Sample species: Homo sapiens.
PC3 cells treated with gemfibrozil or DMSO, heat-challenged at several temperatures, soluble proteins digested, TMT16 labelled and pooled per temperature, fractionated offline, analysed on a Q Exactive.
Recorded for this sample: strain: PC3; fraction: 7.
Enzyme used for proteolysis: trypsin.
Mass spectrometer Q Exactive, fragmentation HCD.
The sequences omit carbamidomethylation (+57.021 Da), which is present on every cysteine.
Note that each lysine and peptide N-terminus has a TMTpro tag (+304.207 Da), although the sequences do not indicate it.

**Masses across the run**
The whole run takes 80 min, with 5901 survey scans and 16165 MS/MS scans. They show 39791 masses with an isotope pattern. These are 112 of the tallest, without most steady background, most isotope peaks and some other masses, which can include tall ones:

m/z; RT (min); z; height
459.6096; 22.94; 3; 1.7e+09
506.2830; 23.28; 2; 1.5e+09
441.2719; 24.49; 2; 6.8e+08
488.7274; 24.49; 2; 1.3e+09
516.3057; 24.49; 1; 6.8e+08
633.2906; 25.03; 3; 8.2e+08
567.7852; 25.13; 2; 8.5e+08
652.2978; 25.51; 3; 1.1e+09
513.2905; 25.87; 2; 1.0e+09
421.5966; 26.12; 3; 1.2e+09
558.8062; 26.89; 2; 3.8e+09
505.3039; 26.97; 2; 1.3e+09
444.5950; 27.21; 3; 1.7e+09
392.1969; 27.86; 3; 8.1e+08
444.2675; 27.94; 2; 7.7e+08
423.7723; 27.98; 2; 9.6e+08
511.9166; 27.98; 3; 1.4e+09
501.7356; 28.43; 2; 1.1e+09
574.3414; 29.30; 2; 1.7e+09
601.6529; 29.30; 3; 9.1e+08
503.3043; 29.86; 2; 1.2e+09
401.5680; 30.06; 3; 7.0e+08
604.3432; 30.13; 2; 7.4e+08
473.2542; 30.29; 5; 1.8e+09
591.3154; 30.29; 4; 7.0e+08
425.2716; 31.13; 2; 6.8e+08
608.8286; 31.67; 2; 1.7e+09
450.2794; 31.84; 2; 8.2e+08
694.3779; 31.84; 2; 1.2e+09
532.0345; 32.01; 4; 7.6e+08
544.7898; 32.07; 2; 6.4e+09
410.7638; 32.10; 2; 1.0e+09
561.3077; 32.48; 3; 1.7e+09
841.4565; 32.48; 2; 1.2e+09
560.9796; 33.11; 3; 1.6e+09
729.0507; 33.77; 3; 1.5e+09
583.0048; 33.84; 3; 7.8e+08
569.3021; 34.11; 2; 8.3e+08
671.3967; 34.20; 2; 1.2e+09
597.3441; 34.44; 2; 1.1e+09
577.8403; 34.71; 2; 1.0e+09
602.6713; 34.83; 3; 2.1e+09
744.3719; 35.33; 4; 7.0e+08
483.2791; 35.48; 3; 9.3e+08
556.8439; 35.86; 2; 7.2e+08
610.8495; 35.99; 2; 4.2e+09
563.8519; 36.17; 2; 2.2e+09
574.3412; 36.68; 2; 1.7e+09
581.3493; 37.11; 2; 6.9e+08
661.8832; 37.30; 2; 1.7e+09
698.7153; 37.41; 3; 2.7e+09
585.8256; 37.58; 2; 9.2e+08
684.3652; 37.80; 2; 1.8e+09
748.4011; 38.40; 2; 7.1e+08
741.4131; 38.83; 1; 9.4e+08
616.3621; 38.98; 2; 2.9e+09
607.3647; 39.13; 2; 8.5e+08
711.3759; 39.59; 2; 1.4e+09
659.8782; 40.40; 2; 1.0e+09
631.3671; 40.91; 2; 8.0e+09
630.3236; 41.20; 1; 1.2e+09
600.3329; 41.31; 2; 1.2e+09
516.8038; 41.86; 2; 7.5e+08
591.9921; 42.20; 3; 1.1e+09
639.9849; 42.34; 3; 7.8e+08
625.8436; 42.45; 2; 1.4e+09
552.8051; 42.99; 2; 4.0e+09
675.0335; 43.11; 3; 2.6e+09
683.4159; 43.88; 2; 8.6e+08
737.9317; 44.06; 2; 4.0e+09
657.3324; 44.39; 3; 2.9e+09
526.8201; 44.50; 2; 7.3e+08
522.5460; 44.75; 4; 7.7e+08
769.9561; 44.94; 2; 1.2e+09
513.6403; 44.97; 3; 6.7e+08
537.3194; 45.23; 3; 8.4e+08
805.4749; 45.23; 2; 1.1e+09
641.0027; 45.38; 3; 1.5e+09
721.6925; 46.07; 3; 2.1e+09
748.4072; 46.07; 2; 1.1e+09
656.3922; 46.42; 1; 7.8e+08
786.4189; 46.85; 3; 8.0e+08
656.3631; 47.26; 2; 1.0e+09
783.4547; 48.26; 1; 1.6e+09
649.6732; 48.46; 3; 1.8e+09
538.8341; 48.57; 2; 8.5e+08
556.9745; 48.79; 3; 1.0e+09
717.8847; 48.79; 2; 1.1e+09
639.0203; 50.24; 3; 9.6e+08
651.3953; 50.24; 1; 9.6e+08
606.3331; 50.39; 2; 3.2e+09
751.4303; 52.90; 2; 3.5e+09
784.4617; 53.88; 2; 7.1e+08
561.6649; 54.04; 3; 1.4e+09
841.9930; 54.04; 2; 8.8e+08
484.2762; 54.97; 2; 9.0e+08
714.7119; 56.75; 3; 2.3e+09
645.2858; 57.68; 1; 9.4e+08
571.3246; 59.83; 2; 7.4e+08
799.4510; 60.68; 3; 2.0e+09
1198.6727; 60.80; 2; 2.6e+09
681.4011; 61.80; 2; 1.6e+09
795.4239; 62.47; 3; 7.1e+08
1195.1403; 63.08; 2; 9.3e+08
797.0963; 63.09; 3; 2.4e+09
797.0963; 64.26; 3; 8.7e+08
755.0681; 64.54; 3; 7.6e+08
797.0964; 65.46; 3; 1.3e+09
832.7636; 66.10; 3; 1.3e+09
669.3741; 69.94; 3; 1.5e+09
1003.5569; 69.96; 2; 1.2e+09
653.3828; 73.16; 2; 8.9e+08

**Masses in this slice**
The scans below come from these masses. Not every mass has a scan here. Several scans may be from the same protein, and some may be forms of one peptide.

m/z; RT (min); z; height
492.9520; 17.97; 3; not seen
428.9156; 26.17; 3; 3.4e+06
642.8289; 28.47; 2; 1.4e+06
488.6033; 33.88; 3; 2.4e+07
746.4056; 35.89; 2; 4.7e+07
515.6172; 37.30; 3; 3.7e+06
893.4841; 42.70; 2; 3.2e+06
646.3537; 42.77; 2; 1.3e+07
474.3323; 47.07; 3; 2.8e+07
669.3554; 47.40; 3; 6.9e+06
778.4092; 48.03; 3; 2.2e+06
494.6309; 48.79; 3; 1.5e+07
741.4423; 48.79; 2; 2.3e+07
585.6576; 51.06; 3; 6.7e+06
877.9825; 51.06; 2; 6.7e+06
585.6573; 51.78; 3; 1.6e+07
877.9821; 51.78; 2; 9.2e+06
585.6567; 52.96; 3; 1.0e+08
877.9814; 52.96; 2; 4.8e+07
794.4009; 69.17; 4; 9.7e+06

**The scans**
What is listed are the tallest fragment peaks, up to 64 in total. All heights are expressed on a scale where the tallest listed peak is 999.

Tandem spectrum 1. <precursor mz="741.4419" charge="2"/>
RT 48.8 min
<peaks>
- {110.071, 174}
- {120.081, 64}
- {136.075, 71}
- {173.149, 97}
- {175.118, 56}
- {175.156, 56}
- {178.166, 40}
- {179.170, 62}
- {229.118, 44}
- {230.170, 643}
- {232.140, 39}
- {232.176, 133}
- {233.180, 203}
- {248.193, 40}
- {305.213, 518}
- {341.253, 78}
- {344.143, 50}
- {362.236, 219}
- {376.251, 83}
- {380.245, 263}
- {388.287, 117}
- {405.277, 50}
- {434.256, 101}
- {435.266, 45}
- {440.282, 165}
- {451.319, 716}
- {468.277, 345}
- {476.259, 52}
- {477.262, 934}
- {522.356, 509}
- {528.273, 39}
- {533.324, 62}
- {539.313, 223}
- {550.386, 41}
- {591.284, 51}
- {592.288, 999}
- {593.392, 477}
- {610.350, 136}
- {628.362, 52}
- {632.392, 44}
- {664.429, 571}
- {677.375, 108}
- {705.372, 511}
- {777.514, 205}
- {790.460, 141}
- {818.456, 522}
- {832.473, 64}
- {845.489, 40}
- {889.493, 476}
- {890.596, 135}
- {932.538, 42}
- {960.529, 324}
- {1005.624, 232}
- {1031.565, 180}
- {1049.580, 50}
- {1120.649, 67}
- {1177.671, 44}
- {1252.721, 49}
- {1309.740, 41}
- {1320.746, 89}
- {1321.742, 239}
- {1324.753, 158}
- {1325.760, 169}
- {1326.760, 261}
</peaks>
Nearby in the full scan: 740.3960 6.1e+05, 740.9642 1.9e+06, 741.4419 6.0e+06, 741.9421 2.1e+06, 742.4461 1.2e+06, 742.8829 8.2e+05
Proposed peptide: GN(+0.98)DIIAAAK
Match confidence: confident
Source protein: Vinculin (VCL, P18206)
Ions assigned: 229.118 = DI internal, 305.213 = tag ion, 344.143 = N(+0.98)DI internal, 362.236 = b(1), 451.319 = y(1), 477.262 = b(2), 522.356 = y(2), 592.288 = b(3), 593.392 = y(3), 664.429 = y(4), 677.375 = a(4), 705.372 = b(4), 777.514 = y(5), 790.460 = a(5), 818.456 = b(5), 889.493 = b(6), 890.596 = y(6), 932.538 = a(7), 960.529 = b(7), 1005.624 = y(7), 1031.565 = b(8), 1120.649 = y(8)

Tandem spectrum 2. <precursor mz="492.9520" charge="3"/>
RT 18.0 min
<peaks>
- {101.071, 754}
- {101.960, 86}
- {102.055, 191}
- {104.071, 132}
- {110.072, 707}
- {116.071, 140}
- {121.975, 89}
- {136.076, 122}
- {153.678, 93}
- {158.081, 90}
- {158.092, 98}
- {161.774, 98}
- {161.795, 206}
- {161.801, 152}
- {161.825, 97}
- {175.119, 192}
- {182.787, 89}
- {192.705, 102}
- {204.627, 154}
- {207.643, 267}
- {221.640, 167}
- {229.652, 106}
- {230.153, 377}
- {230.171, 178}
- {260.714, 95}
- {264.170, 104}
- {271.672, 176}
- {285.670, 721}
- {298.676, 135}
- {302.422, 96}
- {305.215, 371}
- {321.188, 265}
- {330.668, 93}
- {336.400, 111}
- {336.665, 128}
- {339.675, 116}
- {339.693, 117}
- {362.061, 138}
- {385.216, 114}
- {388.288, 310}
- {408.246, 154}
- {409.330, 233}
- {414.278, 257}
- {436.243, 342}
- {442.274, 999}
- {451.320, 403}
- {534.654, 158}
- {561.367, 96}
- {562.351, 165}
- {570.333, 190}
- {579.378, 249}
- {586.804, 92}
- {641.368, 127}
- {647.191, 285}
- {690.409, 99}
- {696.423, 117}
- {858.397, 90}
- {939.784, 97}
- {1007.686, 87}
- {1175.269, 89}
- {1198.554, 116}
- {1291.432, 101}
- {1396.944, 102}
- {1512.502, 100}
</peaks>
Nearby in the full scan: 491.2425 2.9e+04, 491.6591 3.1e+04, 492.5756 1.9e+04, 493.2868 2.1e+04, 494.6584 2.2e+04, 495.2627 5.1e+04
Proposed peptide: HQAQEQK
Match confidence: confident
Source protein: Microtubule-associated protein 1A (MAP1A, P78559)
Ions assigned: 101.071 = imm(Q), 102.055 = imm(E), 110.072 = imm(H), 221.640 = b(1)²⁺, 285.670 = b(2)²⁺, 305.215 = tag ion, 321.188 = b(3)²⁺, 385.216 = b(4)²⁺, 414.278 = a(1), 442.274 = b(1), 451.320 = y(1), 561.367 = y(2)-H2O, 562.351 = y(2)-NH3, 570.333 = b(2), 579.378 = y(2), 641.368 = b(3), 690.409 = y(3)-H2O

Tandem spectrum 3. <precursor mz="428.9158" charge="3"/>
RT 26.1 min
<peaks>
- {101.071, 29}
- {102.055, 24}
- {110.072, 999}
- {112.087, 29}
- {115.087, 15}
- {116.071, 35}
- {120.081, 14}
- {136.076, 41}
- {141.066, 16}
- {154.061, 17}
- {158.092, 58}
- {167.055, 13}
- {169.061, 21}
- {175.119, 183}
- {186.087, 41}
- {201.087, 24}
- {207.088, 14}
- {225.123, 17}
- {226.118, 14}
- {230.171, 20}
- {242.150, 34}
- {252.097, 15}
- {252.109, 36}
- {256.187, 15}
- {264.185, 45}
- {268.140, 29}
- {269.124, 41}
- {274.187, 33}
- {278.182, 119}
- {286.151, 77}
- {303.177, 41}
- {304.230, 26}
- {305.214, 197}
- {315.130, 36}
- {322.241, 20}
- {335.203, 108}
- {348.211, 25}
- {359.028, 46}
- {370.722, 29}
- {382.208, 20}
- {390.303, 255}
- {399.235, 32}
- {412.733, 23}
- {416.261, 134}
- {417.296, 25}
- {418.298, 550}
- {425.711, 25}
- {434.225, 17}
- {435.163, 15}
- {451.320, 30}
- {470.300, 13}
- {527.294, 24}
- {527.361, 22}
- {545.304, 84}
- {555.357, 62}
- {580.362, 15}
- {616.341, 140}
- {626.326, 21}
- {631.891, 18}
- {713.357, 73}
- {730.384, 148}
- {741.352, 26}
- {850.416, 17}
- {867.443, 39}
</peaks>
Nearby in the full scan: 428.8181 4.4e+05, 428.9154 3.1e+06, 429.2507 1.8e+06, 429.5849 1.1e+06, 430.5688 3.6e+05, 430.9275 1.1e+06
Proposed peptide: IHNAELQR
Match confidence: confident
Source protein: Aspartate--tRNA ligase, mitochondrial (DARS2, Q6PI48)
Ions assigned: 101.071 = imm(Q), 102.055 = imm(E), 110.072 = imm(H), 112.087 = imm(R-NH3), 158.092 = y(1)-NH3, 175.119 = y(1), 186.087 = NA internal, 201.087 = AE internal, 242.150 = LQ internal, 252.109 = HN internal, 278.182 = b(2)²⁺, 286.151 = y(2)-NH3, 303.177 = y(2), 305.214 = tag ion, 315.130 = NAE internal, 335.203 = b(3)²⁺, 370.722 = b(4)²⁺, 390.303 = a(1), 399.235 = y(3)-NH3, 416.261 = y(3), 418.298 = b(1), 425.711 = y(7)-NH3²⁺, 434.225 = y(7)²⁺, 527.294 = y(4)-H2O, 527.361 = a(2), 545.304 = y(4), 555.357 = b(2), 616.341 = y(5), 713.357 = y(6)-NH3, 730.384 = y(6), 850.416 = y(7)-NH3, 867.443 = y(7)

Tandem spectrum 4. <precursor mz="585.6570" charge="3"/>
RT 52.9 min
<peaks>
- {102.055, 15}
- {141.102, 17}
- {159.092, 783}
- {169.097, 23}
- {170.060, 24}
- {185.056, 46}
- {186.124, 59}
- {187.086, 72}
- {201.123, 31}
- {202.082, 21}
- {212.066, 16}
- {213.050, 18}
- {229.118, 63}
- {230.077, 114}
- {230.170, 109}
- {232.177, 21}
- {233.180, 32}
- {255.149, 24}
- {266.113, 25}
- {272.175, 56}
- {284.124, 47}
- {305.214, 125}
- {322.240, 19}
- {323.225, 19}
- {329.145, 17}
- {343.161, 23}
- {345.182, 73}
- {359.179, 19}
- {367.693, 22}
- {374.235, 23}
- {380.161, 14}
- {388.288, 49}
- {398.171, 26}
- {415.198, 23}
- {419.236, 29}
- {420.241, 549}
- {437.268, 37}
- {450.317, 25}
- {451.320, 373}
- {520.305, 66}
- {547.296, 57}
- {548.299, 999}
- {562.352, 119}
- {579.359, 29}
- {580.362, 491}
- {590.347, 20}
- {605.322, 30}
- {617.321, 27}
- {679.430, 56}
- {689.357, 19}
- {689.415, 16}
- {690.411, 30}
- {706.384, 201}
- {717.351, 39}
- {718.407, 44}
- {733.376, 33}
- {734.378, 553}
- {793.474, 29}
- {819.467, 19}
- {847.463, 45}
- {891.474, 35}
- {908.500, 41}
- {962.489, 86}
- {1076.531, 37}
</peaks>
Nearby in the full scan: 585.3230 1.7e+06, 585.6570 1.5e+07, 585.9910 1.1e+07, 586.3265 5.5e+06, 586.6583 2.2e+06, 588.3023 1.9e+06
Proposed peptide: N(+0.98)QWIDNVEK
Match confidence: confident
Source protein: Vinculin (VCL, P18206)
Ions assigned: 102.055 = imm(E), 159.092 = imm(W), 201.123 = ID-CO internal, 202.082 = DN-CO internal, 229.118 = ID internal, 230.077 = DN internal, 305.214 = tag ion, 329.145 = DNV internal, 343.161 = IDN internal, 415.198 = WID internal, 420.241 = b(1), 451.320 = y(1), 520.305 = a(2), 548.299 = b(2), 562.352 = y(2)-H2O, 580.362 = y(2), 679.430 = y(3), 706.384 = a(3), 717.351 = b(3)-NH3, 734.378 = b(3), 793.474 = y(4), 819.467 = a(4), 847.463 = b(4), 891.474 = y(5)-NH3, 908.500 = y(5), 962.489 = b(5), 1076.531 = b(6)

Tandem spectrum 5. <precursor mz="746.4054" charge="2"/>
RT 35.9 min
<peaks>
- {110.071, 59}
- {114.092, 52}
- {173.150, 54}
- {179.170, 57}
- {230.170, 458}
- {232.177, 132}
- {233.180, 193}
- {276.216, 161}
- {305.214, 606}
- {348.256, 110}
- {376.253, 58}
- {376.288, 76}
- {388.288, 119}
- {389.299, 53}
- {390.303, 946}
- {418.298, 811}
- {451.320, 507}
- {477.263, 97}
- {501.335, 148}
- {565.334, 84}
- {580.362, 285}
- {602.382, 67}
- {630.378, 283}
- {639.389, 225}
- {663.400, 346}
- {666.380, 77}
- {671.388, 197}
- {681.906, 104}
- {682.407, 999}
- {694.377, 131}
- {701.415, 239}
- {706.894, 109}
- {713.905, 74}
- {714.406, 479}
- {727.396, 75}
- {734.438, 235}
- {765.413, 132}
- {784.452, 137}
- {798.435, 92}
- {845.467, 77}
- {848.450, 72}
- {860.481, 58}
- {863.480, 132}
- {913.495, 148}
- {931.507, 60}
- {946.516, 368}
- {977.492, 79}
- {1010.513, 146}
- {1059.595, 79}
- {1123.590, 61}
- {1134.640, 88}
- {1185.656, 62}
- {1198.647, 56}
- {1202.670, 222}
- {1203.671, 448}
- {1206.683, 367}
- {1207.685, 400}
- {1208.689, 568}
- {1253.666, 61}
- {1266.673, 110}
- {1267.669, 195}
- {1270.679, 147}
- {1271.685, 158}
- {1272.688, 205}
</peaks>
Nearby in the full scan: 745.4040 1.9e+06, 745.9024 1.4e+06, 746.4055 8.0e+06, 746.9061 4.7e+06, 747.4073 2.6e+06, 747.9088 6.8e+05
Proposed peptide: IM(+15.99)EAM(+15.99)EK
Match confidence: confident
Source protein: Peptidyl-prolyl cis-trans isomerase NIMA-interacting 4 (PIN4, Q9Y237)
Ions assigned: 305.214 = tag ion, 390.303 = a(1), 418.298 = b(1), 451.320 = y(1), 501.335 = b(2)-CH4SO, 565.334 = b(2), 580.362 = y(2), 630.378 = b(3)-CH4SO, 663.400 = y(3)-CH4SO, 666.380 = a(3), 694.377 = b(3), 701.415 = b(4)-CH4SO, 714.406 = precursor-CH4SO²⁺, 727.396 = y(3), 734.438 = y(4)-CH4SO, 765.413 = b(4), 798.435 = y(4), 848.450 = b(5)-CH4SO, 863.480 = y(5)-CH4SO, 977.492 = b(6)-CH4SO, 1010.513 = y(6)-CH4SO

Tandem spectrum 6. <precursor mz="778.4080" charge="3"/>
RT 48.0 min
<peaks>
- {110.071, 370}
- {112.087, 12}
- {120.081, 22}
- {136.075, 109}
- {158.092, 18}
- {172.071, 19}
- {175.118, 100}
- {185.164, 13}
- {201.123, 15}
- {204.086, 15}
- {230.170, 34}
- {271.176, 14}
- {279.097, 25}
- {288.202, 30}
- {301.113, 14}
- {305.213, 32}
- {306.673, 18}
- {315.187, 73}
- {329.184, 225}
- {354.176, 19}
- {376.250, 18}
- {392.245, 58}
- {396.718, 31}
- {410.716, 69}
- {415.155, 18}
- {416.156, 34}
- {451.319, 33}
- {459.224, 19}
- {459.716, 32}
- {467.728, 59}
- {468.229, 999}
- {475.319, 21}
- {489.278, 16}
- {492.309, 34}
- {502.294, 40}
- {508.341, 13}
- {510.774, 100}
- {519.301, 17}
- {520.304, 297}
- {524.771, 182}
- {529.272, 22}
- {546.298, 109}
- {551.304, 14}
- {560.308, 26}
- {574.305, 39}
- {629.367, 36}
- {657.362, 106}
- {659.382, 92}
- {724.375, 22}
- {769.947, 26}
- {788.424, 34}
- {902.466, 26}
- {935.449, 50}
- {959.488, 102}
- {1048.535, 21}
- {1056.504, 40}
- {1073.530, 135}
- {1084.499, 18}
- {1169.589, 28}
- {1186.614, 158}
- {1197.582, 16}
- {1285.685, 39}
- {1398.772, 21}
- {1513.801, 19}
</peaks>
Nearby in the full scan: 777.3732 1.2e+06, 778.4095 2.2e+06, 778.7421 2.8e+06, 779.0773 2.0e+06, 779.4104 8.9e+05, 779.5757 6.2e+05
Proposed peptide: SQHYDLVLNGNEIGGGSIR
Match confidence: confident
Source protein: Aspartate--tRNA ligase, mitochondrial (DARS2, Q6PI48)
Ions assigned: 110.071 = imm(H), 112.087 = imm(R-NH3), 136.075 = imm(Y), 158.092 = y(1)-NH3, 172.071 = NG internal, 175.118 = y(1), 201.123 = SI internal, 271.176 = y(2)-NH3, 279.097 = YD internal, 288.202 = y(2), 301.113 = GNE internal, 305.213 = tag ion, 329.184 = b(3)²⁺, 392.245 = b(1), 410.716 = b(4)²⁺, 415.155 = NGNE internal, 416.156 = HYD internal, 459.224 = b(5)-H2O²⁺, 459.716 = b(5)-NH3²⁺, 468.229 = b(5)²⁺, 489.278 = y(5), 492.309 = a(2), 502.294 = b(2)-H2O, 520.304 = b(2), 524.771 = b(6)²⁺, 529.272 = y(6)-NH3, 546.298 = y(6), 574.305 = b(7)²⁺, 629.367 = a(3), 657.362 = b(3), 659.382 = y(7), 788.424 = y(8), 902.466 = y(9), 935.449 = b(5), 959.488 = y(10), 1048.535 = b(6), 1056.504 = y(11)-NH3, 1073.530 = y(11), 1169.589 = y(12)-NH3, 1186.614 = y(12), 1285.685 = y(13), 1398.772 = y(14), 1513.801 = y(15)

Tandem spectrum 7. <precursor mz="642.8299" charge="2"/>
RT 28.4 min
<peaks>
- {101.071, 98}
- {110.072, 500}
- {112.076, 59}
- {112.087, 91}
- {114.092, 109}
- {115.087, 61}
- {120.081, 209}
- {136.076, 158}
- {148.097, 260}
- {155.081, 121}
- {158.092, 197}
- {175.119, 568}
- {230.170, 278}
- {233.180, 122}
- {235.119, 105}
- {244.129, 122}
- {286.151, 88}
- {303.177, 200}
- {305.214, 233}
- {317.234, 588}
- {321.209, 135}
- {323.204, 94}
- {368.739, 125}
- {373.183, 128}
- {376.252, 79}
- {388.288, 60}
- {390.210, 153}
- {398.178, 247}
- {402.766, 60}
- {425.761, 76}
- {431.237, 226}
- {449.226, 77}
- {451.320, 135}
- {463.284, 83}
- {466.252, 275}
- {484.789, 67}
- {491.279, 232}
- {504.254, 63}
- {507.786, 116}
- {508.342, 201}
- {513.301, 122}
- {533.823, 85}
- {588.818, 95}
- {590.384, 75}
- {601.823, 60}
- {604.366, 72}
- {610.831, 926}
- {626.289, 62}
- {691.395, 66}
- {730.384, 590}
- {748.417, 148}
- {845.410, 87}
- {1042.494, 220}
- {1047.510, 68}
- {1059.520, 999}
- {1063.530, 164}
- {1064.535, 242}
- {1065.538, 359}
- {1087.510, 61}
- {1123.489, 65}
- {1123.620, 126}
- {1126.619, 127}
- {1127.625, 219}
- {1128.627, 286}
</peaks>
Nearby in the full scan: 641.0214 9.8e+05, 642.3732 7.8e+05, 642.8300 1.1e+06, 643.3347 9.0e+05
Proposed peptide: ADLSGM(+15.99)SGAR
Match confidence: confident
Source protein: Leukocyte elastase inhibitor (SERPINB1, P30740)
Ions assigned: 112.087 = imm(R-NH3), 158.092 = y(1)-NH3, 175.119 = y(1), 286.151 = y(3)-NH3, 303.177 = y(3), 305.214 = tag ion, 373.183 = y(4)-NH3, 376.252 = b(1), 390.210 = y(4), 463.284 = a(2), 491.279 = b(2), 604.366 = b(3), 610.831 = precursor-CH4SO²⁺, 691.395 = b(4), 730.384 = y(8)-CH4SO, 748.417 = b(5), 845.410 = y(9)-CH4SO

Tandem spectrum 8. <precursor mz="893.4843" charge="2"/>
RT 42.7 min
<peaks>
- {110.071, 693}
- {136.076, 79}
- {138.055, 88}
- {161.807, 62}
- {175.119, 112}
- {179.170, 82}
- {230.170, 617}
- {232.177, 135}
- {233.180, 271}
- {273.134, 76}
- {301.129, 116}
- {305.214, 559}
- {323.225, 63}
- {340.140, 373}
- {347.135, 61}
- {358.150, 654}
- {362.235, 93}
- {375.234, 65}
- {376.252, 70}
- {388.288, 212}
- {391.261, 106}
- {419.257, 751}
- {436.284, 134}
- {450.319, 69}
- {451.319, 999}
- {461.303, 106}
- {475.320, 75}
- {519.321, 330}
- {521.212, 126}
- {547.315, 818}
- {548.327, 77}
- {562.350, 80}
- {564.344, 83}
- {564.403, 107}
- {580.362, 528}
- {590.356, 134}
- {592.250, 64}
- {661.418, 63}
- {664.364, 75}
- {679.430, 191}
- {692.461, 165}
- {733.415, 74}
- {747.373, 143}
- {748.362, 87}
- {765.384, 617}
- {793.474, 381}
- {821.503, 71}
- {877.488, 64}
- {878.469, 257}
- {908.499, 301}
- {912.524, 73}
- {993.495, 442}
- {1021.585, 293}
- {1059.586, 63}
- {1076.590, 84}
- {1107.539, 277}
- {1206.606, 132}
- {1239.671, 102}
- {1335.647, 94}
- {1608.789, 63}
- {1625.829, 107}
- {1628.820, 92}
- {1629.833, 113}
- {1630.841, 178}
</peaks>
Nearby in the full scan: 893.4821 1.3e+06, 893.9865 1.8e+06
Against scan 4, the neutral mass is about 31.00 Da heavier. Recurring here: scan 4's y(1), y(2), y(3), y(4) and y(5). Moved by the same mass: scan 4's b(3) to 765.384, b(4) to 878.469, b(5) to 993.495, b(6) to 1107.539.
Proposed peptide: NQW(+31.99)IDNVEK
Match confidence: fairly confident
Source protein: Vinculin (VCL, P18206)
Ions assigned: 305.214 = tag ion, 347.135 = QW(+31.99) internal, 391.261 = a(1), 419.257 = b(1), 451.319 = y(1), 519.321 = a(2), 547.315 = b(2), 562.350 = y(2)-H2O, 580.362 = y(2), 661.418 = y(3)-H2O, 679.430 = y(3), 747.373 = b(3)-H2O, 748.362 = b(3)-NH3, 765.384 = b(3), 793.474 = y(4), 878.469 = b(4), 908.499 = y(5), 993.495 = b(5), 1021.585 = y(6), 1107.539 = b(6), 1206.606 = b(7), 1335.647 = b(8)

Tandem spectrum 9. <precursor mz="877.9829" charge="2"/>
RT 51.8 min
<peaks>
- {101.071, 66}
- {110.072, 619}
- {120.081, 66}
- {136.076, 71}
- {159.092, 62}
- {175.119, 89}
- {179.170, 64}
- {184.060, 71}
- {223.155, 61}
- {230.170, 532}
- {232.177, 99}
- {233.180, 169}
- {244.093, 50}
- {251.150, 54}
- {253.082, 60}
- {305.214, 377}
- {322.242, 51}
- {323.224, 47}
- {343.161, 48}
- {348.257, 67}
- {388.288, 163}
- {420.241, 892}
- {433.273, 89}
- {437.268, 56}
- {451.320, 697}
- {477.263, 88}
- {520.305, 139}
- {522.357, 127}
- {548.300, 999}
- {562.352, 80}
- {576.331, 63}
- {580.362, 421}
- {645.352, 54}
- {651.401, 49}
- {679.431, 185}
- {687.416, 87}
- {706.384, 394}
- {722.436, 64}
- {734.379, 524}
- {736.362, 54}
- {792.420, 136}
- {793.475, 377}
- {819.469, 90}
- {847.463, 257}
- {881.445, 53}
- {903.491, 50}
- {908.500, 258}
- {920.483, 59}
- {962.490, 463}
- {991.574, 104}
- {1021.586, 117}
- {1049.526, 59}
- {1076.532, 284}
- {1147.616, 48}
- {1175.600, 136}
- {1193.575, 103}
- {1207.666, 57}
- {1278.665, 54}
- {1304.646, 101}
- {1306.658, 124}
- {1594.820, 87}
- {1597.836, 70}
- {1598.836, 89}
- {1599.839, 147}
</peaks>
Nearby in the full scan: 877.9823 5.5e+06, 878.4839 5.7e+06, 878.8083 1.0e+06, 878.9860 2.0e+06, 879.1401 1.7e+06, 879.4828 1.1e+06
The same neutral mass as scan 4, at another charge. The peaks in common include scan 4's b(4), b(5), b(6), y(1), y(2), y(3), y(4) and y(5).
Proposed peptide: N(+0.98)QWIDNVEK
Match confidence: confident
Source protein: Vinculin (VCL, P18206)
Ions assigned: 101.071 = imm(Q), 159.092 = imm(W), 305.214 = tag ion, 343.161 = IDN internal, 420.241 = b(1), 451.320 = y(1), 520.305 = a(2), 548.300 = b(2), 562.352 = y(2)-H2O, 580.362 = y(2), 679.431 = y(3), 706.384 = a(3), 734.379 = b(3), 793.475 = y(4), 819.469 = a(4), 847.463 = b(4), 908.500 = y(5), 962.490 = b(5), 1021.586 = y(6), 1076.532 = b(6), 1175.600 = b(7), 1207.666 = y(7), 1304.646 = b(8)

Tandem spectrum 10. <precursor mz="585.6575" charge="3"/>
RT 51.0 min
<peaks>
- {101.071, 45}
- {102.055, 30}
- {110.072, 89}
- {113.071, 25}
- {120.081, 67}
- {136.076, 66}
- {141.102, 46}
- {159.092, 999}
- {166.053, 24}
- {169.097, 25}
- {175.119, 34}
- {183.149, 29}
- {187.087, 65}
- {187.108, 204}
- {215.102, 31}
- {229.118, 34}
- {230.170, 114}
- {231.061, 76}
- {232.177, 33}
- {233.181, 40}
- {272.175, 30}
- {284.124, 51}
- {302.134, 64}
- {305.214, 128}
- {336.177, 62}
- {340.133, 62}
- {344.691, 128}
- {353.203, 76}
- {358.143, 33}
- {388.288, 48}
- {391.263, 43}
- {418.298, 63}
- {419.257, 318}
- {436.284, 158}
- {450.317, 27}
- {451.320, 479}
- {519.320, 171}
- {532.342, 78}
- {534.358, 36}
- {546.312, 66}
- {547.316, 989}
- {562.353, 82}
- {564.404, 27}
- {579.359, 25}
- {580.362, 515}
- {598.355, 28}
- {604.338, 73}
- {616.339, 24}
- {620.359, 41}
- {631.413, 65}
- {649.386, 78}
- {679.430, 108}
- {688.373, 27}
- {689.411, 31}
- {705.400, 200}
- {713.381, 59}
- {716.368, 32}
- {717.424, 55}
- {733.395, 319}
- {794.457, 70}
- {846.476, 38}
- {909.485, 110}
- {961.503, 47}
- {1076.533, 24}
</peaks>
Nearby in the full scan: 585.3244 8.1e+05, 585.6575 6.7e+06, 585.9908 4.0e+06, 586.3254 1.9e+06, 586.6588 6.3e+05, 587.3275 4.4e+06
Same neutral mass as scan 9, at another charge. A modification may sit on another residue here, which would move the fragments between the two sites. The peaks in common include scan 9's b(6), y(1), y(2) and y(3).
Proposed peptide: NQWIDN(+0.98)VEK
Match confidence: confident
Source protein: Vinculin (VCL, P18206)
Ions assigned: 101.071 = imm(Q), 102.055 = imm(E), 159.092 = imm(W), 187.108 = N(+0.98)V-CO internal, 215.102 = N(+0.98)V internal, 229.118 = ID internal, 231.061 = DN(+0.98) internal, 305.214 = tag ion, 391.263 = a(1), 419.257 = b(1), 451.320 = y(1), 519.320 = a(2), 547.316 = b(2), 562.353 = y(2)-H2O, 580.362 = y(2), 679.430 = y(3), 705.400 = a(3), 716.368 = b(3)-NH3, 733.395 = b(3), 794.457 = y(4), 846.476 = b(4), 909.485 = y(5), 961.503 = b(5), 1076.533 = b(6)

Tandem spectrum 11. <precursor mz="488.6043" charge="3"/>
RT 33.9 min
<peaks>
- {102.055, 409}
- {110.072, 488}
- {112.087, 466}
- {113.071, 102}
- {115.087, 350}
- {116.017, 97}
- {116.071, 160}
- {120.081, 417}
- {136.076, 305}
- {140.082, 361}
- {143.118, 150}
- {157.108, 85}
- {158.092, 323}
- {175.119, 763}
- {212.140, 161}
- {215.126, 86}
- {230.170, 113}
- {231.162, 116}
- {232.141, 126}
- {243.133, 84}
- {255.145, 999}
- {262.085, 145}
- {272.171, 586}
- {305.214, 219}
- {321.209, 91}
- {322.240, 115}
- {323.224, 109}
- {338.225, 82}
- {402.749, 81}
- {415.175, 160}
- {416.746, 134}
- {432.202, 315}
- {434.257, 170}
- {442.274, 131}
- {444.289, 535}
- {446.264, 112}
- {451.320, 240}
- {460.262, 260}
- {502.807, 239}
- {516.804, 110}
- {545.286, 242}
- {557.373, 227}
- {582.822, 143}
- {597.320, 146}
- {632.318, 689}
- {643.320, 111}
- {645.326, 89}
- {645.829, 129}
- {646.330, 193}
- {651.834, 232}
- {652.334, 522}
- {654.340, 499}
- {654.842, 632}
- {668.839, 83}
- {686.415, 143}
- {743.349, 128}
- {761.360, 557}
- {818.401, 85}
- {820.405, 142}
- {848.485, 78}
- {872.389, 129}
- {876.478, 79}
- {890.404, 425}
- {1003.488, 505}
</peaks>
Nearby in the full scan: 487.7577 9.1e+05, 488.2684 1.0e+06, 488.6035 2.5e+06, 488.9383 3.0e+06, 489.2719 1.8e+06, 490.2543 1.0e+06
Proposed peptide: RLEESLCPR
Match confidence: confident
Source protein: E3 ubiquitin-protein ligase TRIM47 (TRIM47, Q96LD4)
Ions assigned: 102.055 = imm(E), 112.087 = imm(R-NH3), 157.108 = y(1)-H2O, 158.092 = y(1)-NH3, 175.119 = y(1), 231.162 = b(1)²⁺, 243.133 = LE internal, 255.145 = y(2)-NH3, 272.171 = y(2), 305.214 = tag ion, 415.175 = y(3)-NH3, 416.746 = b(4)²⁺, 432.202 = y(3), 460.262 = b(5)²⁺, 516.804 = b(6)²⁺, 545.286 = y(4), 557.373 = b(2)-NH3, 632.318 = y(5), 686.415 = b(3)-NH3, 743.349 = y(6)-H2O, 761.360 = y(6), 872.389 = y(7)-H2O, 890.404 = y(7), 1003.488 = y(8)

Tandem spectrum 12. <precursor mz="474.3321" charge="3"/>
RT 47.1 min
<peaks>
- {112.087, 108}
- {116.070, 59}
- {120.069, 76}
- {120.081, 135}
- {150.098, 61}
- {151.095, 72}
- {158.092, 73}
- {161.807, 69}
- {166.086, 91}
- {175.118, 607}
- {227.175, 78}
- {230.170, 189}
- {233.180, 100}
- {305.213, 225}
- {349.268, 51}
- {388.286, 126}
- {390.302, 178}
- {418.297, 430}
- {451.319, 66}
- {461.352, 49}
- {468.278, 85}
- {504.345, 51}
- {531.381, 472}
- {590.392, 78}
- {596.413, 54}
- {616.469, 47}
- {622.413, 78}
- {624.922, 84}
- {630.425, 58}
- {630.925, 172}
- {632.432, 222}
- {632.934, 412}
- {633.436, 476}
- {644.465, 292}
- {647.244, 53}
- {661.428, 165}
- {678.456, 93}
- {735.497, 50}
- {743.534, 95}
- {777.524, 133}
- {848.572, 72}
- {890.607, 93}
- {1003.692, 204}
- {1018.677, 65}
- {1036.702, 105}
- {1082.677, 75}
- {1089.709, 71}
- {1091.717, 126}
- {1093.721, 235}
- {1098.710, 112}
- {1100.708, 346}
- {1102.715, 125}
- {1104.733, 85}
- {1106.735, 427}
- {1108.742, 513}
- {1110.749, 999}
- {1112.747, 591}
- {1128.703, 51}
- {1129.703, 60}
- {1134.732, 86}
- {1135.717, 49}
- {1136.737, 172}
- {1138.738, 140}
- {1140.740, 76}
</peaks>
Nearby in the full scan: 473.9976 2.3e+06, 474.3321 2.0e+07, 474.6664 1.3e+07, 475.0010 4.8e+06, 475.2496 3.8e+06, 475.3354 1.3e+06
Proposed peptide: ILLVAKR
Match confidence: confident
Source protein: Vinculin (VCL, P18206)
Ions assigned: 112.087 = imm(R-NH3), 158.092 = y(1)-NH3, 175.118 = y(1), 305.213 = tag ion, 390.302 = a(1), 418.297 = b(1), 531.381 = b(2), 590.392 = y(2)-NH3, 616.469 = a(3), 644.465 = b(3), 661.428 = y(3)-NH3, 678.456 = y(3), 743.534 = b(4), 777.524 = y(4), 890.607 = y(5), 1003.692 = y(6)

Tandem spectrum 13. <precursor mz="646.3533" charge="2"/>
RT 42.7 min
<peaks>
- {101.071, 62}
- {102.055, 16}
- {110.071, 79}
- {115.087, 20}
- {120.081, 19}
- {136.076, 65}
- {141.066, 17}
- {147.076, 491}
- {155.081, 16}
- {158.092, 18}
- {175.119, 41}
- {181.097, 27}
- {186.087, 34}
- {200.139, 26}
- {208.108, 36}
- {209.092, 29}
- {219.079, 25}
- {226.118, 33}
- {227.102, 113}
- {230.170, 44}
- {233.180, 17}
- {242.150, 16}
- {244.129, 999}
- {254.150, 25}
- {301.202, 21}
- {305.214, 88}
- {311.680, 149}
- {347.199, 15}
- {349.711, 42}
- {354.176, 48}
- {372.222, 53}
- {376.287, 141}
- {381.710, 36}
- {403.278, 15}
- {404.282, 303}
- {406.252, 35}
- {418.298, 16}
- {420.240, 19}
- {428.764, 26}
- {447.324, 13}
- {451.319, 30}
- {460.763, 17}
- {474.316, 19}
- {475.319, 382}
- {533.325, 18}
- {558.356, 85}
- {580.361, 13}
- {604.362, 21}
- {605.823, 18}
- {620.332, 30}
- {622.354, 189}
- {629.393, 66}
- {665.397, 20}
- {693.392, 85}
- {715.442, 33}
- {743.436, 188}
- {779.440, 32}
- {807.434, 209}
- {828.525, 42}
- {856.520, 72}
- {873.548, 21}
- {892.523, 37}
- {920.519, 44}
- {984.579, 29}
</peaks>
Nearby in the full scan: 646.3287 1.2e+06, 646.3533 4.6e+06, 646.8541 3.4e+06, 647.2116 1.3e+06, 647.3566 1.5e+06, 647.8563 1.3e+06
Proposed peptide: VAM(+15.99)ANIQPQ
Match confidence: confident
Source protein: Vinculin (VCL, P18206)
Ions assigned: 101.071 = imm(Q), 147.076 = y(1), 158.092 = AN-CO internal, 186.087 = AN internal, 219.079 = AM(+15.99) internal, 226.118 = y(2)-H2O, 227.102 = y(2)-NH3, 242.150 = IQ internal, 244.129 = y(2), 305.214 = tag ion, 354.176 = y(3)-H2O, 376.287 = a(1), 404.282 = b(1), 447.324 = a(2), 475.319 = b(2), 558.356 = b(3)-CH4SO, 622.354 = b(3), 629.393 = b(4)-CH4SO, 665.397 = a(4), 693.392 = b(4), 743.436 = b(5)-CH4SO, 779.440 = a(5), 807.434 = b(5), 856.520 = b(6)-CH4SO, 892.523 = a(6), 920.519 = b(6), 984.579 = b(7)-CH4SO

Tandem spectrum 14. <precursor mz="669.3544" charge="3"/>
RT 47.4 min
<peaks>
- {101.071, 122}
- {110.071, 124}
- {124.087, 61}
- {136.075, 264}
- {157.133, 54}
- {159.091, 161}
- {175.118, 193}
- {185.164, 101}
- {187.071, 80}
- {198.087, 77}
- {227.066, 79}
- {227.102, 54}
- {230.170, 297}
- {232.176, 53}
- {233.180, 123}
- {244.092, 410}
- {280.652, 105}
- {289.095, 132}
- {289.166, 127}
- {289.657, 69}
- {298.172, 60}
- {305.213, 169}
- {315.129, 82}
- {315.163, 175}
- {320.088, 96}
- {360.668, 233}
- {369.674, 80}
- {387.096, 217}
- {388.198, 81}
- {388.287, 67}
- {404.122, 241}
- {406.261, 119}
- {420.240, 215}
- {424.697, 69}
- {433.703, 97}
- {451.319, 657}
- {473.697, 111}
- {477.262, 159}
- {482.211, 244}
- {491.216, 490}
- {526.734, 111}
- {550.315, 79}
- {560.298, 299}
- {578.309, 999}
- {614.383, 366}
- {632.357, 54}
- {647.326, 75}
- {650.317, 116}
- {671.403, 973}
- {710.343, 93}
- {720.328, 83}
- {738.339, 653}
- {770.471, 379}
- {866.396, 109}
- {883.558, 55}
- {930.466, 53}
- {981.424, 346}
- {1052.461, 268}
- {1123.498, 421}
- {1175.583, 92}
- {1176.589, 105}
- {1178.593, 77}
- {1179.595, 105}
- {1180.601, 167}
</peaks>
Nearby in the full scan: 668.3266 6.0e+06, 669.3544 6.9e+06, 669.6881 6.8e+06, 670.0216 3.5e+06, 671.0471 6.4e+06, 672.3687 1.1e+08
Proposed peptide: DGTCQDAAIVGYK
Match confidence: confident
Source protein: Profilin-1 (PFN1, P07737)
Ions assigned: 101.071 = imm(Q), 136.075 = imm(Y), 187.071 = DA internal, 244.092 = QD internal, 289.095 = CQ internal, 305.213 = tag ion, 315.129 = QDA internal, 404.122 = CQD internal, 420.240 = b(1), 451.319 = y(1), 477.262 = b(2), 550.315 = a(3), 560.298 = b(3)-H2O, 578.309 = b(3), 614.383 = y(2), 671.403 = y(3), 710.343 = a(4), 720.328 = b(4)-H2O, 738.339 = b(4), 770.471 = y(4), 866.396 = b(5), 883.558 = y(5), 981.424 = b(6), 1052.461 = b(7), 1123.498 = b(8)

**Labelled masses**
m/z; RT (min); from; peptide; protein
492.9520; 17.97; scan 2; HQAQEQK; MAP1A
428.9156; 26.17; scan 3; IHNAELQR; DARS2
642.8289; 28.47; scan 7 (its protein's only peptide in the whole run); ADLSGM(+15.99)SGAR; SERPINB1 (rests on one peptide)
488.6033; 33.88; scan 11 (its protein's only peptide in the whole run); RLEESLCPR; TRIM47 (rests on one peptide)
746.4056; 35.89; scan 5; IM(+15.99)EAM(+15.99)EK; PIN4
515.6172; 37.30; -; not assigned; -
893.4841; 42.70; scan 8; NQW(+31.99)IDNVEK; VCL
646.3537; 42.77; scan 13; VAM(+15.99)ANIQPQ; VCL
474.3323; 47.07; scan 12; ILLVAKR; VCL
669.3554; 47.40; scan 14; DGTCQDAAIVGYK; PFN1
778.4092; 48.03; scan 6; SQHYDLVLNGNEIGGGSIR; DARS2
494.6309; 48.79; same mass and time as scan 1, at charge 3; GN(+0.98)DIIAAAK; VCL
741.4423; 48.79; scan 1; GN(+0.98)DIIAAAK; VCL
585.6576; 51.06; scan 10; NQWIDN(+0.98)VEK; VCL
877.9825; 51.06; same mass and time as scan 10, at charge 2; NQWIDN(+0.98)VEK; VCL
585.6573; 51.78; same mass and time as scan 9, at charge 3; N(+0.98)QWIDNVEK; VCL
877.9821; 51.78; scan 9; N(+0.98)QWIDNVEK; VCL
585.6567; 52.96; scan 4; N(+0.98)QWIDNVEK; VCL
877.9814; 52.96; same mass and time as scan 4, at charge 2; N(+0.98)QWIDNVEK; VCL
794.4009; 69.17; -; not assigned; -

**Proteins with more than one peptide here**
- Scans 1, 4, 8, 9, 10, 12 and 13: 4 peptides of Vinculin (VCL, P18206). These scans cover residues 700-708, 739-747, 763-769 and 984-992 of its 1134 residues.
- Scans 3 and 6: 2 peptides of Aspartate--tRNA ligase, mitochondrial (DARS2, Q6PI48). These scans cover residues 524-550 of its 645 residues.